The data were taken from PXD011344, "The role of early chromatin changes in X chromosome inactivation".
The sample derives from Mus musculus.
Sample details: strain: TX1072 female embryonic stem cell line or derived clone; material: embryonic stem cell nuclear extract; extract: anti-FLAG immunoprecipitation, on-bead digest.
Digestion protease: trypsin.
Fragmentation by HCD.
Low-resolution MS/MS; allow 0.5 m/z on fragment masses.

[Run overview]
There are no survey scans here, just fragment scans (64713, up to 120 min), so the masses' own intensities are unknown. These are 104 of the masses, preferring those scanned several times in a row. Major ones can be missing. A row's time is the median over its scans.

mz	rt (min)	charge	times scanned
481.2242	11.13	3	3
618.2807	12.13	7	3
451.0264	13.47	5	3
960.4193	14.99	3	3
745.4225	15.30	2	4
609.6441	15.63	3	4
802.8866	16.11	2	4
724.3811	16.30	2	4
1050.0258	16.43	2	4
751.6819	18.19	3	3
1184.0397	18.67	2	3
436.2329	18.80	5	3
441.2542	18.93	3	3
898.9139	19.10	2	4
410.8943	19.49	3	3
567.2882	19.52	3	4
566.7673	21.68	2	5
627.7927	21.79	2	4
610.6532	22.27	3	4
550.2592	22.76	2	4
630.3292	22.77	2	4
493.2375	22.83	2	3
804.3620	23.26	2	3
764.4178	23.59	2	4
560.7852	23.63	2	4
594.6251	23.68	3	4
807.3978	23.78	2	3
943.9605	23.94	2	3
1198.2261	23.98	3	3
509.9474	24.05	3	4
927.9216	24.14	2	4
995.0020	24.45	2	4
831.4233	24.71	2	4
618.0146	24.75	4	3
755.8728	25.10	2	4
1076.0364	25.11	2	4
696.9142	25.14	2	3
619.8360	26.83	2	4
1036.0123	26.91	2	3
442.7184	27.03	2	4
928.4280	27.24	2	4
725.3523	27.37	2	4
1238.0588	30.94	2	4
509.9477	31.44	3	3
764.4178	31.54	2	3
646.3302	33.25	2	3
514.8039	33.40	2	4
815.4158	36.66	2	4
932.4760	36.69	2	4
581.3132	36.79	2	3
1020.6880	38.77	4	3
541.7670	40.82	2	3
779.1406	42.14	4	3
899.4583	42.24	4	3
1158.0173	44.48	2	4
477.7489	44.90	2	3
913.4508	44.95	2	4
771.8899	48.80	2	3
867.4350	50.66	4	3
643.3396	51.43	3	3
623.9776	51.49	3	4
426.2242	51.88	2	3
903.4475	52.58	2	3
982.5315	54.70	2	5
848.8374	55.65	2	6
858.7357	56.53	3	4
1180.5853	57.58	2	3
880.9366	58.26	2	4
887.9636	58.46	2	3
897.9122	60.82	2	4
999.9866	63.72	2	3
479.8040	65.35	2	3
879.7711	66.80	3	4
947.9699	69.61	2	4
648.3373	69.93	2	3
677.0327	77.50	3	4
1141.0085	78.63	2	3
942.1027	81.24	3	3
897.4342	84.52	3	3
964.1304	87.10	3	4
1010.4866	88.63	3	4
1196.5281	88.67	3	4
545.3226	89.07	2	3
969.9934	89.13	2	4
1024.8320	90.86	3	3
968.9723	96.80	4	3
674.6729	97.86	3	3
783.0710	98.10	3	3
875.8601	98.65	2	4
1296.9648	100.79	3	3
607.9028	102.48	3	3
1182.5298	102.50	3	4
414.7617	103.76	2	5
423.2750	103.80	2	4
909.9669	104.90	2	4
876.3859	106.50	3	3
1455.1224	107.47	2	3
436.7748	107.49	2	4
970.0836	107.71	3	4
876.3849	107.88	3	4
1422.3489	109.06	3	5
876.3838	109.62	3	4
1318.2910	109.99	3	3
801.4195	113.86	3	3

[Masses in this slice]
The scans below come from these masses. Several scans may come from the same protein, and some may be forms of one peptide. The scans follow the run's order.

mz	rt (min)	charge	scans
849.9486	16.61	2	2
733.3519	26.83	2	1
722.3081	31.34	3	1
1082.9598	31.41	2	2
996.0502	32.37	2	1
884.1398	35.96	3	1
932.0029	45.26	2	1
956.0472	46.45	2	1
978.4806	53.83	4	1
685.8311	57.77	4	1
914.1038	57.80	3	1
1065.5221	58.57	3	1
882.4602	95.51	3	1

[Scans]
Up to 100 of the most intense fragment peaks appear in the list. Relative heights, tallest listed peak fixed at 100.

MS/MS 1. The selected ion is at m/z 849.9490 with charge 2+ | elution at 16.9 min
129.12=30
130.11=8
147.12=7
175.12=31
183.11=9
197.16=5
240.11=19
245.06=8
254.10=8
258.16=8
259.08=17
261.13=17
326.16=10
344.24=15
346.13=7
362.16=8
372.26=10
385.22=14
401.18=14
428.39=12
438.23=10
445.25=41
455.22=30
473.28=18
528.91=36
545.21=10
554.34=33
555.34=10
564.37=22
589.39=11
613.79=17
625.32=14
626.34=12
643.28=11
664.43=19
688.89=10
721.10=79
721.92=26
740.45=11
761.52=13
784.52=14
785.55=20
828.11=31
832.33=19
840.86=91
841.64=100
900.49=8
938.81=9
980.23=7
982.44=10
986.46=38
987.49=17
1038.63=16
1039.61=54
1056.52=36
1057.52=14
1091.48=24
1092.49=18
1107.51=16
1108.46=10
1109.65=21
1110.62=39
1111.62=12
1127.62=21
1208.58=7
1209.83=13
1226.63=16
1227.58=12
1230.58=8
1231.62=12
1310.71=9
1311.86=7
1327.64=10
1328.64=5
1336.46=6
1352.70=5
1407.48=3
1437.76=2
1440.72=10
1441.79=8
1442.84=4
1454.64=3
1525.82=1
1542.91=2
Interpreted peaks: {"840.86": "parent-H2O 2+", "721.10": "y13 2+", "445.25": "y3", "1056.52": "y9", "528.91": "y9 2+", "554.34": "b6-H2O", "175.12": "y1", "455.22": "b5-H2O", "564.37": "y10 2+", "1127.62": "y10", "664.43": "y12 2+", "473.28": "b5", "259.08": "b3", "613.79": "y11 2+", "1226.63": "y11", "344.24": "a4", "1057.52": "y9 isotope", "625.32": "b7-H2O", "761.52": "y6", "1227.58": "y11 isotope", "740.45": "b8", "643.28": "b7", "1440.72": "y13", "372.26": "b4", "1327.64": "y12", "1310.71": "y12-NH3", "1441.79": "y13 isotope", "1208.58": "y11-H2O", "1311.86": "y12-NH3 isotope", "1328.64": "y12 isotope"}
Rank 1: GSNLTVAPVVNSDNRR
Confidence: 99%

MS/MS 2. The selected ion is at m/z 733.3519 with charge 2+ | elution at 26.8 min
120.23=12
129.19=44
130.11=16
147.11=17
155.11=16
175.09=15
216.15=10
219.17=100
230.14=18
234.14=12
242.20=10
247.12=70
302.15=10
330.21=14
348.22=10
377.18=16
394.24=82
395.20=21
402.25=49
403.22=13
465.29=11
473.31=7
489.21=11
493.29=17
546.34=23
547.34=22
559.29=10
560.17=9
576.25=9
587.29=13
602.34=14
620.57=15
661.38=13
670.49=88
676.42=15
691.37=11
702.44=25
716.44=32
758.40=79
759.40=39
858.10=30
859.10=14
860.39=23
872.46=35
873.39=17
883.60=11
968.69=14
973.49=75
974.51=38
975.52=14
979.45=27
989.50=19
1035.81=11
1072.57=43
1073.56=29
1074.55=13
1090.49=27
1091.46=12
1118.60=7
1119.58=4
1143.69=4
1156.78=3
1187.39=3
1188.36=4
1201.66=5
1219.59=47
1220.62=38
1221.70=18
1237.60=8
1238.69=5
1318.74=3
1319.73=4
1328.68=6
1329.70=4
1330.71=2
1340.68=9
Interpreted peaks: {"219.17": "a2", "394.24": "b3", "758.40": "y8", "973.49": "y10", "247.12": "b2", "402.25": "y4", "1219.59": "y12", "129.19": "y1-H2O", "1072.57": "y11", "759.40": "y8 isotope", "1220.62": "y12 isotope", "974.51": "y10 isotope", "872.46": "y9", "1073.56": "y11 isotope", "546.34": "y6", "395.20": "b3 isotope", "230.14": "b2-NH3", "873.39": "y9 isotope", "493.29": "b4", "147.11": "y1", "403.22": "y4 isotope", "661.38": "y7", "120.23": "immonium F", "234.14": "y2", "691.37": "b6-NH3", "489.21": "y5", "465.29": "a4", "216.15": "y2-H2O", "576.25": "b5-H2O", "1201.66": "y12-H2O", "1319.73": "b13", "1143.69": "b11-H2O", "1318.74": "y13"}
Rank 1: M(ox)VFVTNPDGSPASK
Confidence: 99%

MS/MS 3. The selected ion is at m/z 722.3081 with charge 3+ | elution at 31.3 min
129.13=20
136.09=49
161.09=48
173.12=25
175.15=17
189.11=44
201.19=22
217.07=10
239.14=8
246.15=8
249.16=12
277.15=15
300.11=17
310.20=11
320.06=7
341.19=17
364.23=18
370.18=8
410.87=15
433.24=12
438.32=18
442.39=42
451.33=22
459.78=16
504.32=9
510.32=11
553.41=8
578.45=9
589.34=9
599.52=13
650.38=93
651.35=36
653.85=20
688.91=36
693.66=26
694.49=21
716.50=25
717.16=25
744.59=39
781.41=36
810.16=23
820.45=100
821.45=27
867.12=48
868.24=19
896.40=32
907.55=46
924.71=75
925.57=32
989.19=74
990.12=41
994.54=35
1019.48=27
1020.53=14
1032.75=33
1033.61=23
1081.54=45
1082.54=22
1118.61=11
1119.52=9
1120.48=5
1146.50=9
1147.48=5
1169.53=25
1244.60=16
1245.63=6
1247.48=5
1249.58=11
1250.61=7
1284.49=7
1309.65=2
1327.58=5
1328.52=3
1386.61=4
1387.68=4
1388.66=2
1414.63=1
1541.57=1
Interpreted peaks: {"650.38": "y5", "924.71": "y15 2+", "989.19": "y16 2+", "136.09": "immonium Y", "867.12": "y14 2+", "161.09": "a2", "189.11": "b2", "744.59": "y12 2+", "781.41": "y6", "688.91": "y17 3+", "651.35": "y5 isotope", "1032.75": "y17 2+", "1019.48": "y8", "693.66": "y11 2+", "716.50": "parent-H2O 3+", "810.16": "y13 2+", "129.13": "y1-H2O", "438.32": "y3", "300.11": "b3-H2O", "459.78": "y7 2+", "277.15": "y4 2+", "1020.53": "y8 isotope", "433.24": "b4", "310.20": "y2", "1249.58": "y10", "1118.61": "y9", "510.32": "y8 2+", "1119.52": "y9 isotope", "1146.50": "b10", "578.45": "y14 3+", "553.41": "y4", "1250.61": "y10 isotope", "1247.48": "b11", "1147.48": "b10 isotope", "1386.61": "y11", "1387.68": "y11 isotope"}
Rank 1: TSEDNMTHMVTHMPDQYK
Confidence: 99%

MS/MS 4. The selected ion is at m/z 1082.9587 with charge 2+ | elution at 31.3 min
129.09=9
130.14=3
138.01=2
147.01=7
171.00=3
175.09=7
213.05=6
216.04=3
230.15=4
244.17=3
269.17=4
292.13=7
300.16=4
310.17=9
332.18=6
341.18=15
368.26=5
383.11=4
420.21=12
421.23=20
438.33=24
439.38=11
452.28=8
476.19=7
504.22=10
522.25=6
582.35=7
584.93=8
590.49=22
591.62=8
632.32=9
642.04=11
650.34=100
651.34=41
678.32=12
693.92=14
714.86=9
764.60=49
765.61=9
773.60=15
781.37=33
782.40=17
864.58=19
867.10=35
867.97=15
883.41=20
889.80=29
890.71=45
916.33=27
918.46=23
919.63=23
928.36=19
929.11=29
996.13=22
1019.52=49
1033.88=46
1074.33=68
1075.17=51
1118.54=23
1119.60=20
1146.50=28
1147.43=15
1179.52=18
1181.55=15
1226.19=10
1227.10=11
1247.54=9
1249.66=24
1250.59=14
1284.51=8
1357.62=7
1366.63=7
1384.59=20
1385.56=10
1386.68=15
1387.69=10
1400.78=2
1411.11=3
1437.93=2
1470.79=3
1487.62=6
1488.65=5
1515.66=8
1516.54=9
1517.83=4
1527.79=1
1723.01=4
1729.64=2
Same neutral mass as scan 3, in a different charge state and at about the same time. The peaks in common include that scan's y5, y6, y8, y9, y10, y11, y11 2+ and y14 2+.
Interpreted peaks: {"650.34": "y5", "1074.33": "parent-H2O 2+", "1019.52": "y8", "651.34": "y5 isotope", "867.10": "y14 2+", "781.37": "y6", "1146.50": "b10", "916.33": "b8", "438.33": "y3", "1249.66": "y10", "1118.54": "y9", "918.46": "y7", "421.23": "y3-NH3", "1119.60": "y9 isotope", "1384.59": "b12", "928.36": "b16 2+", "864.58": "b15 2+", "782.40": "y6 isotope", "1147.43": "b10 isotope", "1386.68": "y11", "1250.59": "y10 isotope", "693.92": "y11 2+", "420.21": "y3-H2O", "678.32": "b6", "1387.69": "y11 isotope", "1385.56": "b12 isotope", "632.32": "y5-H2O", "129.09": "y1-H2O", "310.17": "y2", "1247.54": "b11", "1516.54": "b13 isotope", "1515.66": "b13", "1366.63": "b12-H2O", "147.01": "y1", "292.13": "y2-H2O", "300.16": "b3-H2O", "1470.79": "y12-NH3", "171.00": "b2-H2O"}
Rank 1: TSEDNMTHMVTHMPDQYK
Confidence: 99%

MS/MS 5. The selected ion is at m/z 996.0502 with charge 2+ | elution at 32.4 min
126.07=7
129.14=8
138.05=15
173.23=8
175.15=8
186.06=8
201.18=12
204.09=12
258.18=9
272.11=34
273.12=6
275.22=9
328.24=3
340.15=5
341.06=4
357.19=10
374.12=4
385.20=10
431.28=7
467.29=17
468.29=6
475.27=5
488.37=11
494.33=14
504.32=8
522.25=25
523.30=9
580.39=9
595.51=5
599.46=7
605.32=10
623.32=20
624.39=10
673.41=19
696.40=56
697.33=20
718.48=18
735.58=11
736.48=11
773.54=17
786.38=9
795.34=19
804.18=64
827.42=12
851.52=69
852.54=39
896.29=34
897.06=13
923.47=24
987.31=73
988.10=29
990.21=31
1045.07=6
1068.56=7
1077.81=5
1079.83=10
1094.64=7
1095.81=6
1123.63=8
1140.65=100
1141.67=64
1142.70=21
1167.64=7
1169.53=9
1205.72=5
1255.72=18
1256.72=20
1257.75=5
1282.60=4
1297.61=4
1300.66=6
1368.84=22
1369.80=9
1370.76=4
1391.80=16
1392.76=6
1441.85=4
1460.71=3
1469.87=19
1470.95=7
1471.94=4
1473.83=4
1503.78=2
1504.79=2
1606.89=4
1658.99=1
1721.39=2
Interpreted peaks: {"1140.65": "y11", "987.31": "parent-H2O 2+", "851.52": "b8", "804.18": "y15 2+", "1141.67": "y11 isotope", "852.54": "b8 isotope", "896.29": "y17 2+", "272.11": "b3", "522.25": "b5", "1368.84": "y13", "623.32": "b6", "1469.87": "y14", "673.41": "y7", "1255.72": "y12", "718.48": "b7-H2O", "494.33": "a5", "201.18": "b2", "736.48": "b7", "488.37": "y5", "735.58": "y14 2+", "605.32": "b6-H2O", "624.39": "b6 isotope", "357.19": "y3-NH3 or a4", "385.20": "b4", "258.18": "y2-NH3", "275.22": "y2", "786.38": "y8", "523.30": "b5 isotope", "1369.80": "y13 isotope", "173.23": "a2", "1123.63": "y11-NH3", "504.32": "b5-H2O", "129.14": "y1-H2O", "599.46": "y6-NH3", "431.28": "y4", "1470.95": "y14 isotope", "1300.66": "b12-H2O", "595.51": "a6", "1205.72": "b11", "1606.89": "y15", "1503.78": "b14", "1504.79": "b14 isotope"}
Rank 1: TVAIHTLDPEKLGQGGVQK
Confidence: 99%

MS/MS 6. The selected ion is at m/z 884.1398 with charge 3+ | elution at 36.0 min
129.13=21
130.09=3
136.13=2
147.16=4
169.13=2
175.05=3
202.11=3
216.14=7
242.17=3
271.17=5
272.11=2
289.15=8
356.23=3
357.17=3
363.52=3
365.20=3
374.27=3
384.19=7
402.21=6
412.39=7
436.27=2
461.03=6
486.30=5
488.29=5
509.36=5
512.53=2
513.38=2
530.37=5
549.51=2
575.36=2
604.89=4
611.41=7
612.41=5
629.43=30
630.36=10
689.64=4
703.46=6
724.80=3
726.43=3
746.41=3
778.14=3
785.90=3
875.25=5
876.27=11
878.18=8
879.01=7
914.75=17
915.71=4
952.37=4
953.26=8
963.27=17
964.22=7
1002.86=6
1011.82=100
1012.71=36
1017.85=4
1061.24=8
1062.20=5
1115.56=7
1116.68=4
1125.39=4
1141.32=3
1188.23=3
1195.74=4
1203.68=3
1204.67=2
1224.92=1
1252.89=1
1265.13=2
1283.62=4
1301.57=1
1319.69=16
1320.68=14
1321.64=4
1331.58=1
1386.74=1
Interpreted peaks: {"1011.82": "y19 2+", "629.43": "b6", "129.13": "y1-H2O", "963.27": "y18 2+", "914.75": "y17 2+", "1319.69": "y12", "1320.68": "y12 isotope", "630.36": "b6 isotope", "878.18": "parent-H2O 3+", "289.15": "b3", "1061.24": "y20 2+", "384.19": "b4-H2O", "412.39": "b8 2+", "611.41": "b6-H2O", "402.21": "b4", "271.17": "b3-H2O", "530.37": "b5", "509.36": "b10 2+", "1125.39": "y21 2+", "147.16": "y1", "726.43": "b7", "202.11": "b2", "1203.68": "b12", "365.20": "y3", "436.27": "y4"}
Rank 1: SNSLKVPPPPVSKPSFSQHSLASMK
Confidence: 99%

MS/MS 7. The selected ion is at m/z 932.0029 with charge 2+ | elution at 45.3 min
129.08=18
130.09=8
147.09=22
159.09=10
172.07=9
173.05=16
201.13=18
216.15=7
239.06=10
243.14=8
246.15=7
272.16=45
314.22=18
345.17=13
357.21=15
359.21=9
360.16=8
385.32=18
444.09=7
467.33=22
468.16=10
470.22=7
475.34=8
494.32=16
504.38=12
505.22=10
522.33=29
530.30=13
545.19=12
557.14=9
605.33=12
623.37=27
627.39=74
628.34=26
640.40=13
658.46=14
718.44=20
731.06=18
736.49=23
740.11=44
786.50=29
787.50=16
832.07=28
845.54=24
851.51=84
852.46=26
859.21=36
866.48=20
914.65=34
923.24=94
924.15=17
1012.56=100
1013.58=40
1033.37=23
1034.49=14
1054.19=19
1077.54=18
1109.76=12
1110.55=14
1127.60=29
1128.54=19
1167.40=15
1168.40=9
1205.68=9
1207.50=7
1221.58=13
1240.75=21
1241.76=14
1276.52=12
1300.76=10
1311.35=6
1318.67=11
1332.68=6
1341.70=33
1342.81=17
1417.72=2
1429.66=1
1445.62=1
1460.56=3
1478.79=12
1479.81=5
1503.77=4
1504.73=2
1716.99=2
Against scan 5, the neutral mass is about 128.09 Da lighter. Recurring here: scan 5's b3, b4, b5, b6, b7, b8, b11 and b14. Moved by the same mass: scan 5's y2 to 147.09 (y1 here), y7 to 545.19 (y6 here), y8 to 658.46 (y7 here), y11 to 1012.56 (y10 here), y12 to 1127.60 (y11 here).
Interpreted peaks: {"1012.56": "y10", "923.24": "parent-H2O 2+", "851.51": "b8", "272.16": "b3", "740.11": "y14 2+", "1013.58": "y10 isotope", "859.21": "b17 2+", "1341.70": "y13", "786.50": "y8", "522.33": "b5", "1127.60": "y11", "832.07": "y16 2+", "623.37": "b6", "852.46": "b8 isotope", "736.49": "b7", "147.09": "y1", "1240.75": "y12", "718.44": "b7-H2O", "1128.54": "y11 isotope", "731.06": "y14-H2O 2+", "129.08": "y1-H2O", "201.13": "b2", "385.32": "b4", "1077.54": "b10", "1342.81": "y13 isotope", "173.05": "a2", "787.50": "y8 isotope", "494.32": "a5", "357.21": "a4", "1241.76": "y12 isotope", "658.46": "y7", "1110.55": "y11-NH3", "640.40": "y7-H2O", "504.38": "b5-H2O", "545.19": "y6", "1478.79": "y14", "605.33": "b6-H2O", "1318.67": "b12", "1300.76": "b12-H2O", "1205.68": "b11", "246.15": "y2", "470.22": "y5-H2O", "1479.81": "y14 isotope", "1503.77": "b14", "1504.73": "b14 isotope", "1716.99": "b17"}
Rank 1: TVAIHTLDPEKLGQGGVQ
Confidence: 99%

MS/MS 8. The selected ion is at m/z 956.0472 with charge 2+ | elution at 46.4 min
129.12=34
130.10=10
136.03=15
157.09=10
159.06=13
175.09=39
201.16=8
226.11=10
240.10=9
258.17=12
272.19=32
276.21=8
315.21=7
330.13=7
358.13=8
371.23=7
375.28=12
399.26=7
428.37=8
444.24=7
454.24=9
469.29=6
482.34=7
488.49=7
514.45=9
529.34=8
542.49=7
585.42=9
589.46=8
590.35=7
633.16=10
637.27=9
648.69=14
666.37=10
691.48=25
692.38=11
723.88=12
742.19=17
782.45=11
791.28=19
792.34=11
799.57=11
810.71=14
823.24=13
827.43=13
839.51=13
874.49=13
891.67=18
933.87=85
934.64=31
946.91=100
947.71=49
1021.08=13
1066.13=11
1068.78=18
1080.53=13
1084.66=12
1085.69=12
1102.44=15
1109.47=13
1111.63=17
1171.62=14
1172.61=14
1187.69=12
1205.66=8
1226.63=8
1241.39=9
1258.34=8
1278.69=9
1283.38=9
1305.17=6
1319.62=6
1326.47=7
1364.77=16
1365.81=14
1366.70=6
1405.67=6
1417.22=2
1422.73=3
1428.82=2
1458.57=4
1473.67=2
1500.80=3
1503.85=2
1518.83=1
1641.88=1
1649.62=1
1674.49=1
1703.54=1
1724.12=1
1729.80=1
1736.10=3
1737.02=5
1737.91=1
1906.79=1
Interpreted peaks: {"946.91": "parent-H2O 2+", "175.09": "y1", "691.48": "y12 2+", "742.19": "y13 2+", "1111.63": "b10", "1364.77": "y12-NH3", "1365.81": "y12-NH3 isotope", "827.43": "b8", "375.28": "y3", "799.57": "y7", "782.45": "y7-NH3", "157.09": "y1-H2O", "358.13": "y3-NH3", "201.16": "b2", "428.37": "b4", "589.46": "y5", "529.34": "b5", "542.49": "y9 2+", "488.49": "y4", "1405.67": "b13-NH3", "1736.10": "b16", "1422.73": "b13", "1518.83": "b14-NH3"}
Rank 1: LSINTPNSRQPLTITVR picked at isotope +1
Confidence: 99%

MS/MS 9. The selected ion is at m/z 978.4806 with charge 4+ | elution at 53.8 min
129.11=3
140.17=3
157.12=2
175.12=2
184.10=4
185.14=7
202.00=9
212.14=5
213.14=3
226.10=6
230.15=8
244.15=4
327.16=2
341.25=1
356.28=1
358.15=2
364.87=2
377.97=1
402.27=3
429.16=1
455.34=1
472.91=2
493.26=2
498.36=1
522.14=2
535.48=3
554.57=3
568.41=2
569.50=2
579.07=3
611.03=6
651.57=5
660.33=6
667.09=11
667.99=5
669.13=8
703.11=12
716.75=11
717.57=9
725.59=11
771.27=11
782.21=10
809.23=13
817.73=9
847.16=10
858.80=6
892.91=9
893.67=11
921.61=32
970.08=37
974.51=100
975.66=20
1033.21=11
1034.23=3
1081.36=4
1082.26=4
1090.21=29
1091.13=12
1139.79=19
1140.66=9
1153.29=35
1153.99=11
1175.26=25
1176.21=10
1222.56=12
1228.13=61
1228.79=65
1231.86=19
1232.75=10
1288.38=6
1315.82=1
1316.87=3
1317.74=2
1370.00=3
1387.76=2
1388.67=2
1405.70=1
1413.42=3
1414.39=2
Interpreted peaks: {"1228.13": "y32 3+", "1153.29": "y30 3+", "1090.21": "y19 2+", "1175.26": "y21 2+", "1231.86": "y22 2+", "1139.79": "y20 2+", "1222.56": "y22-H2O 2+ or y32-NH3 3+", "667.09": "y11 2+", "725.59": "b12 2+", "1033.21": "y18 2+", "782.21": "b13 2+", "847.16": "y15 2+", "817.73": "b14 2+", "202.00": "a2 or y3 2+", "230.15": "b2", "669.13": "b11 2+", "1288.38": "y23 2+", "212.14": "b2-H2O", "1413.42": "y25 2+", "402.27": "y3", "1370.00": "y24 2+", "175.12": "y1", "364.87": "y6 2+", "327.16": "b3"}
Rank 1: QTPQPLRHQSYILAVNDQETGSDTTCWLPNDARR
Confidence: 99%

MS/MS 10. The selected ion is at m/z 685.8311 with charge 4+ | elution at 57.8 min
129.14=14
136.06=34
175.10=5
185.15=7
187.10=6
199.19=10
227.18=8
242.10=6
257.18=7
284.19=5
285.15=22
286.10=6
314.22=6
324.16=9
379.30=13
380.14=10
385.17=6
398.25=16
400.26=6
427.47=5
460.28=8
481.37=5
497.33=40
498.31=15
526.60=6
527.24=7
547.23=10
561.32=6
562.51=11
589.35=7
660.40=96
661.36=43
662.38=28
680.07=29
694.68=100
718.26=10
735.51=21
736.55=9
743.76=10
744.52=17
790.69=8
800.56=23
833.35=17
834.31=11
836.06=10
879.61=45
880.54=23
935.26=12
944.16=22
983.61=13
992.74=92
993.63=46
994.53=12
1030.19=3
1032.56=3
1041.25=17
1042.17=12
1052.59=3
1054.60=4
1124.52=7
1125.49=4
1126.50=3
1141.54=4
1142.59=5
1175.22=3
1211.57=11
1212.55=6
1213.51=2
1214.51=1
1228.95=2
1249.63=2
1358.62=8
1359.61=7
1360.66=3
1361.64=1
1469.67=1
Interpreted peaks: {"694.68": "y18 3+", "660.40": "b5", "992.74": "y17 2+", "879.61": "y15 2+", "661.36": "b5 isotope", "497.33": "b4", "136.06": "immonium Y", "680.07": "y11 2+", "800.56": "y13 2+", "285.15": "b2", "944.16": "y16 2+", "1041.25": "y18 2+", "833.35": "y7", "398.25": "b3", "498.31": "b4 isotope", "983.61": "b8 or y17-H2O 2+", "379.30": "b6 2+", "1211.57": "y10", "834.31": "y7 isotope", "718.26": "y6", "743.76": "y12 2+", "836.06": "y14 2+", "1358.62": "y11", "460.28": "y4", "1124.52": "y9", "589.35": "y5", "1359.61": "y11 isotope", "257.18": "a2", "1212.55": "y10 isotope", "481.37": "y8 2+", "175.10": "y1", "1125.49": "y9 isotope", "1052.59": "b9-H2O"}
Rank 1: HFIVYPPESAIQFSYKDEENGNR
Confidence: 99%

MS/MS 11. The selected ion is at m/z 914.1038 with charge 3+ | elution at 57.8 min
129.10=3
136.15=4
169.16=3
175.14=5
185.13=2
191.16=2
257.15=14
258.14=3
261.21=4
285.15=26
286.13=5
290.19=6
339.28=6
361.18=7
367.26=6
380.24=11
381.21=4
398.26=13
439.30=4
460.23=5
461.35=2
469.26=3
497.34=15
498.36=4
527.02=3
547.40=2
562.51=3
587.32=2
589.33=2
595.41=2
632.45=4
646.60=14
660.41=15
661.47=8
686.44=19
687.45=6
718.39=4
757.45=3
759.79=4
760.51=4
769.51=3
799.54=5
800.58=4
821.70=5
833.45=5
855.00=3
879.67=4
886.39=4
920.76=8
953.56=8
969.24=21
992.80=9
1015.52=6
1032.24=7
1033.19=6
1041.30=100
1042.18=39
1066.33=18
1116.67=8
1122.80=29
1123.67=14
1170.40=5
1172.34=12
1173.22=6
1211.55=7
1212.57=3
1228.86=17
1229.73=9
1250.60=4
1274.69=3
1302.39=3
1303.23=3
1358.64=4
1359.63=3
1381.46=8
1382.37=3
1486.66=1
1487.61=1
Same neutral mass as scan 10, in a different charge state and at about the same time. The peaks in common include scan 10's y5, y6, y7, y10, y11, y15 2+, y17 2+ and y18 2+.
Interpreted peaks: {"1041.30": "y18 2+", "1122.80": "y19 2+", "285.15": "b2", "1228.86": "y21 2+", "497.34": "b4", "660.41": "b5", "257.15": "a2", "398.26": "b3", "1172.34": "y20 2+", "380.24": "b3-H2O", "992.80": "y17 2+", "661.47": "b5 isotope", "1211.55": "y10", "175.14": "y1", "833.45": "y7", "460.23": "y4", "1358.64": "y11", "718.39": "y6", "136.15": "immonium Y", "498.36": "b4 isotope", "879.67": "y15 2+", "381.21": "b3-H2O isotope", "1212.57": "y10 isotope", "1359.63": "y11 isotope", "757.45": "b6", "1302.39": "y22 2+", "589.33": "y5", "1487.61": "y12 isotope", "1486.66": "y12"}
Rank 1: HFIVYPPESAIQFSYKDEENGNR
Confidence: 99%

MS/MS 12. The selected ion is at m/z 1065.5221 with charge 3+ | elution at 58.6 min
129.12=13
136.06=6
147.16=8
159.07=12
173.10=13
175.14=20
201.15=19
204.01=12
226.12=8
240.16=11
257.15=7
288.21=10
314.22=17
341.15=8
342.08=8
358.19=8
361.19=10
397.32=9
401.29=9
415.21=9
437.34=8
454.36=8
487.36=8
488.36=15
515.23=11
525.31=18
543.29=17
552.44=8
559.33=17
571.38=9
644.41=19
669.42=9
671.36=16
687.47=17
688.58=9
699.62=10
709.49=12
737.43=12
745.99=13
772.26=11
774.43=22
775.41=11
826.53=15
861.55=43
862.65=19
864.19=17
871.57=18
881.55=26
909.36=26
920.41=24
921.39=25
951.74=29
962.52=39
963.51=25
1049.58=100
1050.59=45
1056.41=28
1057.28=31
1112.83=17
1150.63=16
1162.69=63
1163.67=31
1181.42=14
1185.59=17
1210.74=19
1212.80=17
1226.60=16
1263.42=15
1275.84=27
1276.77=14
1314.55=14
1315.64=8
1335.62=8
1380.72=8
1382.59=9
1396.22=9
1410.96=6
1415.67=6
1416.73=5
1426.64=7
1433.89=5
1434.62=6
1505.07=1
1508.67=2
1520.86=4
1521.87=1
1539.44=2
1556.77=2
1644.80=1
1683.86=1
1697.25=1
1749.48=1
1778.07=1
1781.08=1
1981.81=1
Interpreted peaks: {"1049.58": "y10", "1162.69": "y11", "1050.59": "y10 isotope", "861.55": "y8", "962.52": "y9", "1163.67": "y11 isotope", "1056.41": "b9", "1275.84": "y12", "881.55": "b16 2+ or y18-H2O 2+", "963.51": "y9 isotope", "774.43": "y7", "175.14": "y1", "862.65": "y8 isotope", "201.15": "b2", "525.31": "b5-H2O or y10 2+", "314.22": "b3", "1185.59": "b10", "543.29": "b5", "687.47": "y6", "559.33": "y5", "671.36": "b6", "488.36": "y4", "1314.55": "b11", "1276.77": "y12 isotope", "173.10": "a2", "775.41": "y7 isotope", "288.21": "y2", "669.42": "y6-H2O", "688.58": "y6 isotope", "401.29": "y3", "415.21": "b4", "397.32": "b4-H2O", "1315.64": "b11 isotope", "1415.67": "b12", "1416.73": "b12 isotope", "1433.89": "y14", "1520.86": "y15", "1521.87": "y15 isotope"}
Rank 1: SLLTQKPHC(triox)EETGSDSGTLLSTSSQASLLR
Confidence: 75%
Also possible: none of these (25%)

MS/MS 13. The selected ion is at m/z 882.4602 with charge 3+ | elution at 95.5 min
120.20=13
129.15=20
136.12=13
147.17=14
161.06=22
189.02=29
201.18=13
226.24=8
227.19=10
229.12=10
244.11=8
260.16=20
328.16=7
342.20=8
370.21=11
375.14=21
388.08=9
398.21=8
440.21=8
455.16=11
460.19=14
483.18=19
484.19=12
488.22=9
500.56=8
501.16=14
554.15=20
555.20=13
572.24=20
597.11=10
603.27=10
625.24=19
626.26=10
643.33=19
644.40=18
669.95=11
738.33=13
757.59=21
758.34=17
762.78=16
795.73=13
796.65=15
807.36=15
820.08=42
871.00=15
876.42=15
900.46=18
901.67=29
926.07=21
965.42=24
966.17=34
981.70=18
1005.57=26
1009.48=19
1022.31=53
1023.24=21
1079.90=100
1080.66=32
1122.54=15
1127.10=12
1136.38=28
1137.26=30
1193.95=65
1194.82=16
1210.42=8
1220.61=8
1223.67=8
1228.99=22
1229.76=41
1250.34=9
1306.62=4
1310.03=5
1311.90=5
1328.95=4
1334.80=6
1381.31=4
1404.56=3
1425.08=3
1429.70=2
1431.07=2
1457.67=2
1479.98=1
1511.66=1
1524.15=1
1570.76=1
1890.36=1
Interpreted peaks: {"1079.90": "y18 2+", "1193.95": "y20 2+ or b21 2+", "1022.31": "y17 2+", "820.08": "y21 3+", "1137.26": "b20 2+", "189.02": "b2", "901.67": "y15 2+", "1136.38": "y19 2+", "965.42": "y16 2+", "1228.99": "y21 2+", "161.06": "a2", "375.14": "b4", "260.16": "y2 or b3", "129.15": "y1-H2O", "554.15": "b14 3+", "643.33": "y6-NH3", "876.42": "parent-H2O 3+", "147.17": "y1", "460.19": "y4 or a5", "1127.10": "y19-H2O 2+", "603.27": "b6", "1250.34": "b22 2+", "488.22": "b5"}
Rank 1: GMADIDIQDDKWRDLNVISSLLK
Confidence: 99%

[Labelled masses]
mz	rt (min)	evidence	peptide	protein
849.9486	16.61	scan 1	GSNLTVAPVVNSDNRR	Arhgap21
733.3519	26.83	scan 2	M(ox)VFVTNPDGSPASK	C3
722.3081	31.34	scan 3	TSEDNMTHMVTHMPDQYK	Arhgap21
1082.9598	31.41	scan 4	TSEDNMTHMVTHMPDQYK	Arhgap21
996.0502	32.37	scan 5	TVAIHTLDPEKLGQGGVQK	C3
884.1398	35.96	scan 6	SNSLKVPPPPVSKPSFSQHSLASMK	Arhgap21
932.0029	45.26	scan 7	TVAIHTLDPEKLGQGGVQ	C3
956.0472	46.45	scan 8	LSINTPNSRQPLTITVR picked at isotope +1	C3
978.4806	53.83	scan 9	QTPQPLRHQSYILAVNDQETGSDTTCWLPNDARR	Arhgap21
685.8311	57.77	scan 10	HFIVYPPESAIQFSYKDEENGNR	Arhgap21
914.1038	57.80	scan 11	HFIVYPPESAIQFSYKDEENGNR	Arhgap21
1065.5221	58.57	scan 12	SLLTQKPHC(triox)EETGSDSGTLLSTSSQASLLR (uncertain)	Arhgap21, if the peptide is right
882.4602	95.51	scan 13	GMADIDIQDDKWRDLNVISSLLK	Arhgap21

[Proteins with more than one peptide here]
- Scans 1, 3, 4, 6, 9, 10, 11 and 13: 6 peptides of Rho GTPase-activating protein 21 (Arhgap21, Q6DFV3). These scans cover residues 72-94, 550-565, 617-641, 740-773, 1196-1218 and 1303-1320 of its 1945 residues. Scan 12 may belong here too.
- Scans 2, 5, 7 and 8: 4 peptides of Complement C3 (C3, P01027). These scans cover residues 374-387, 409-425 and 941-959 of its 1663 residues.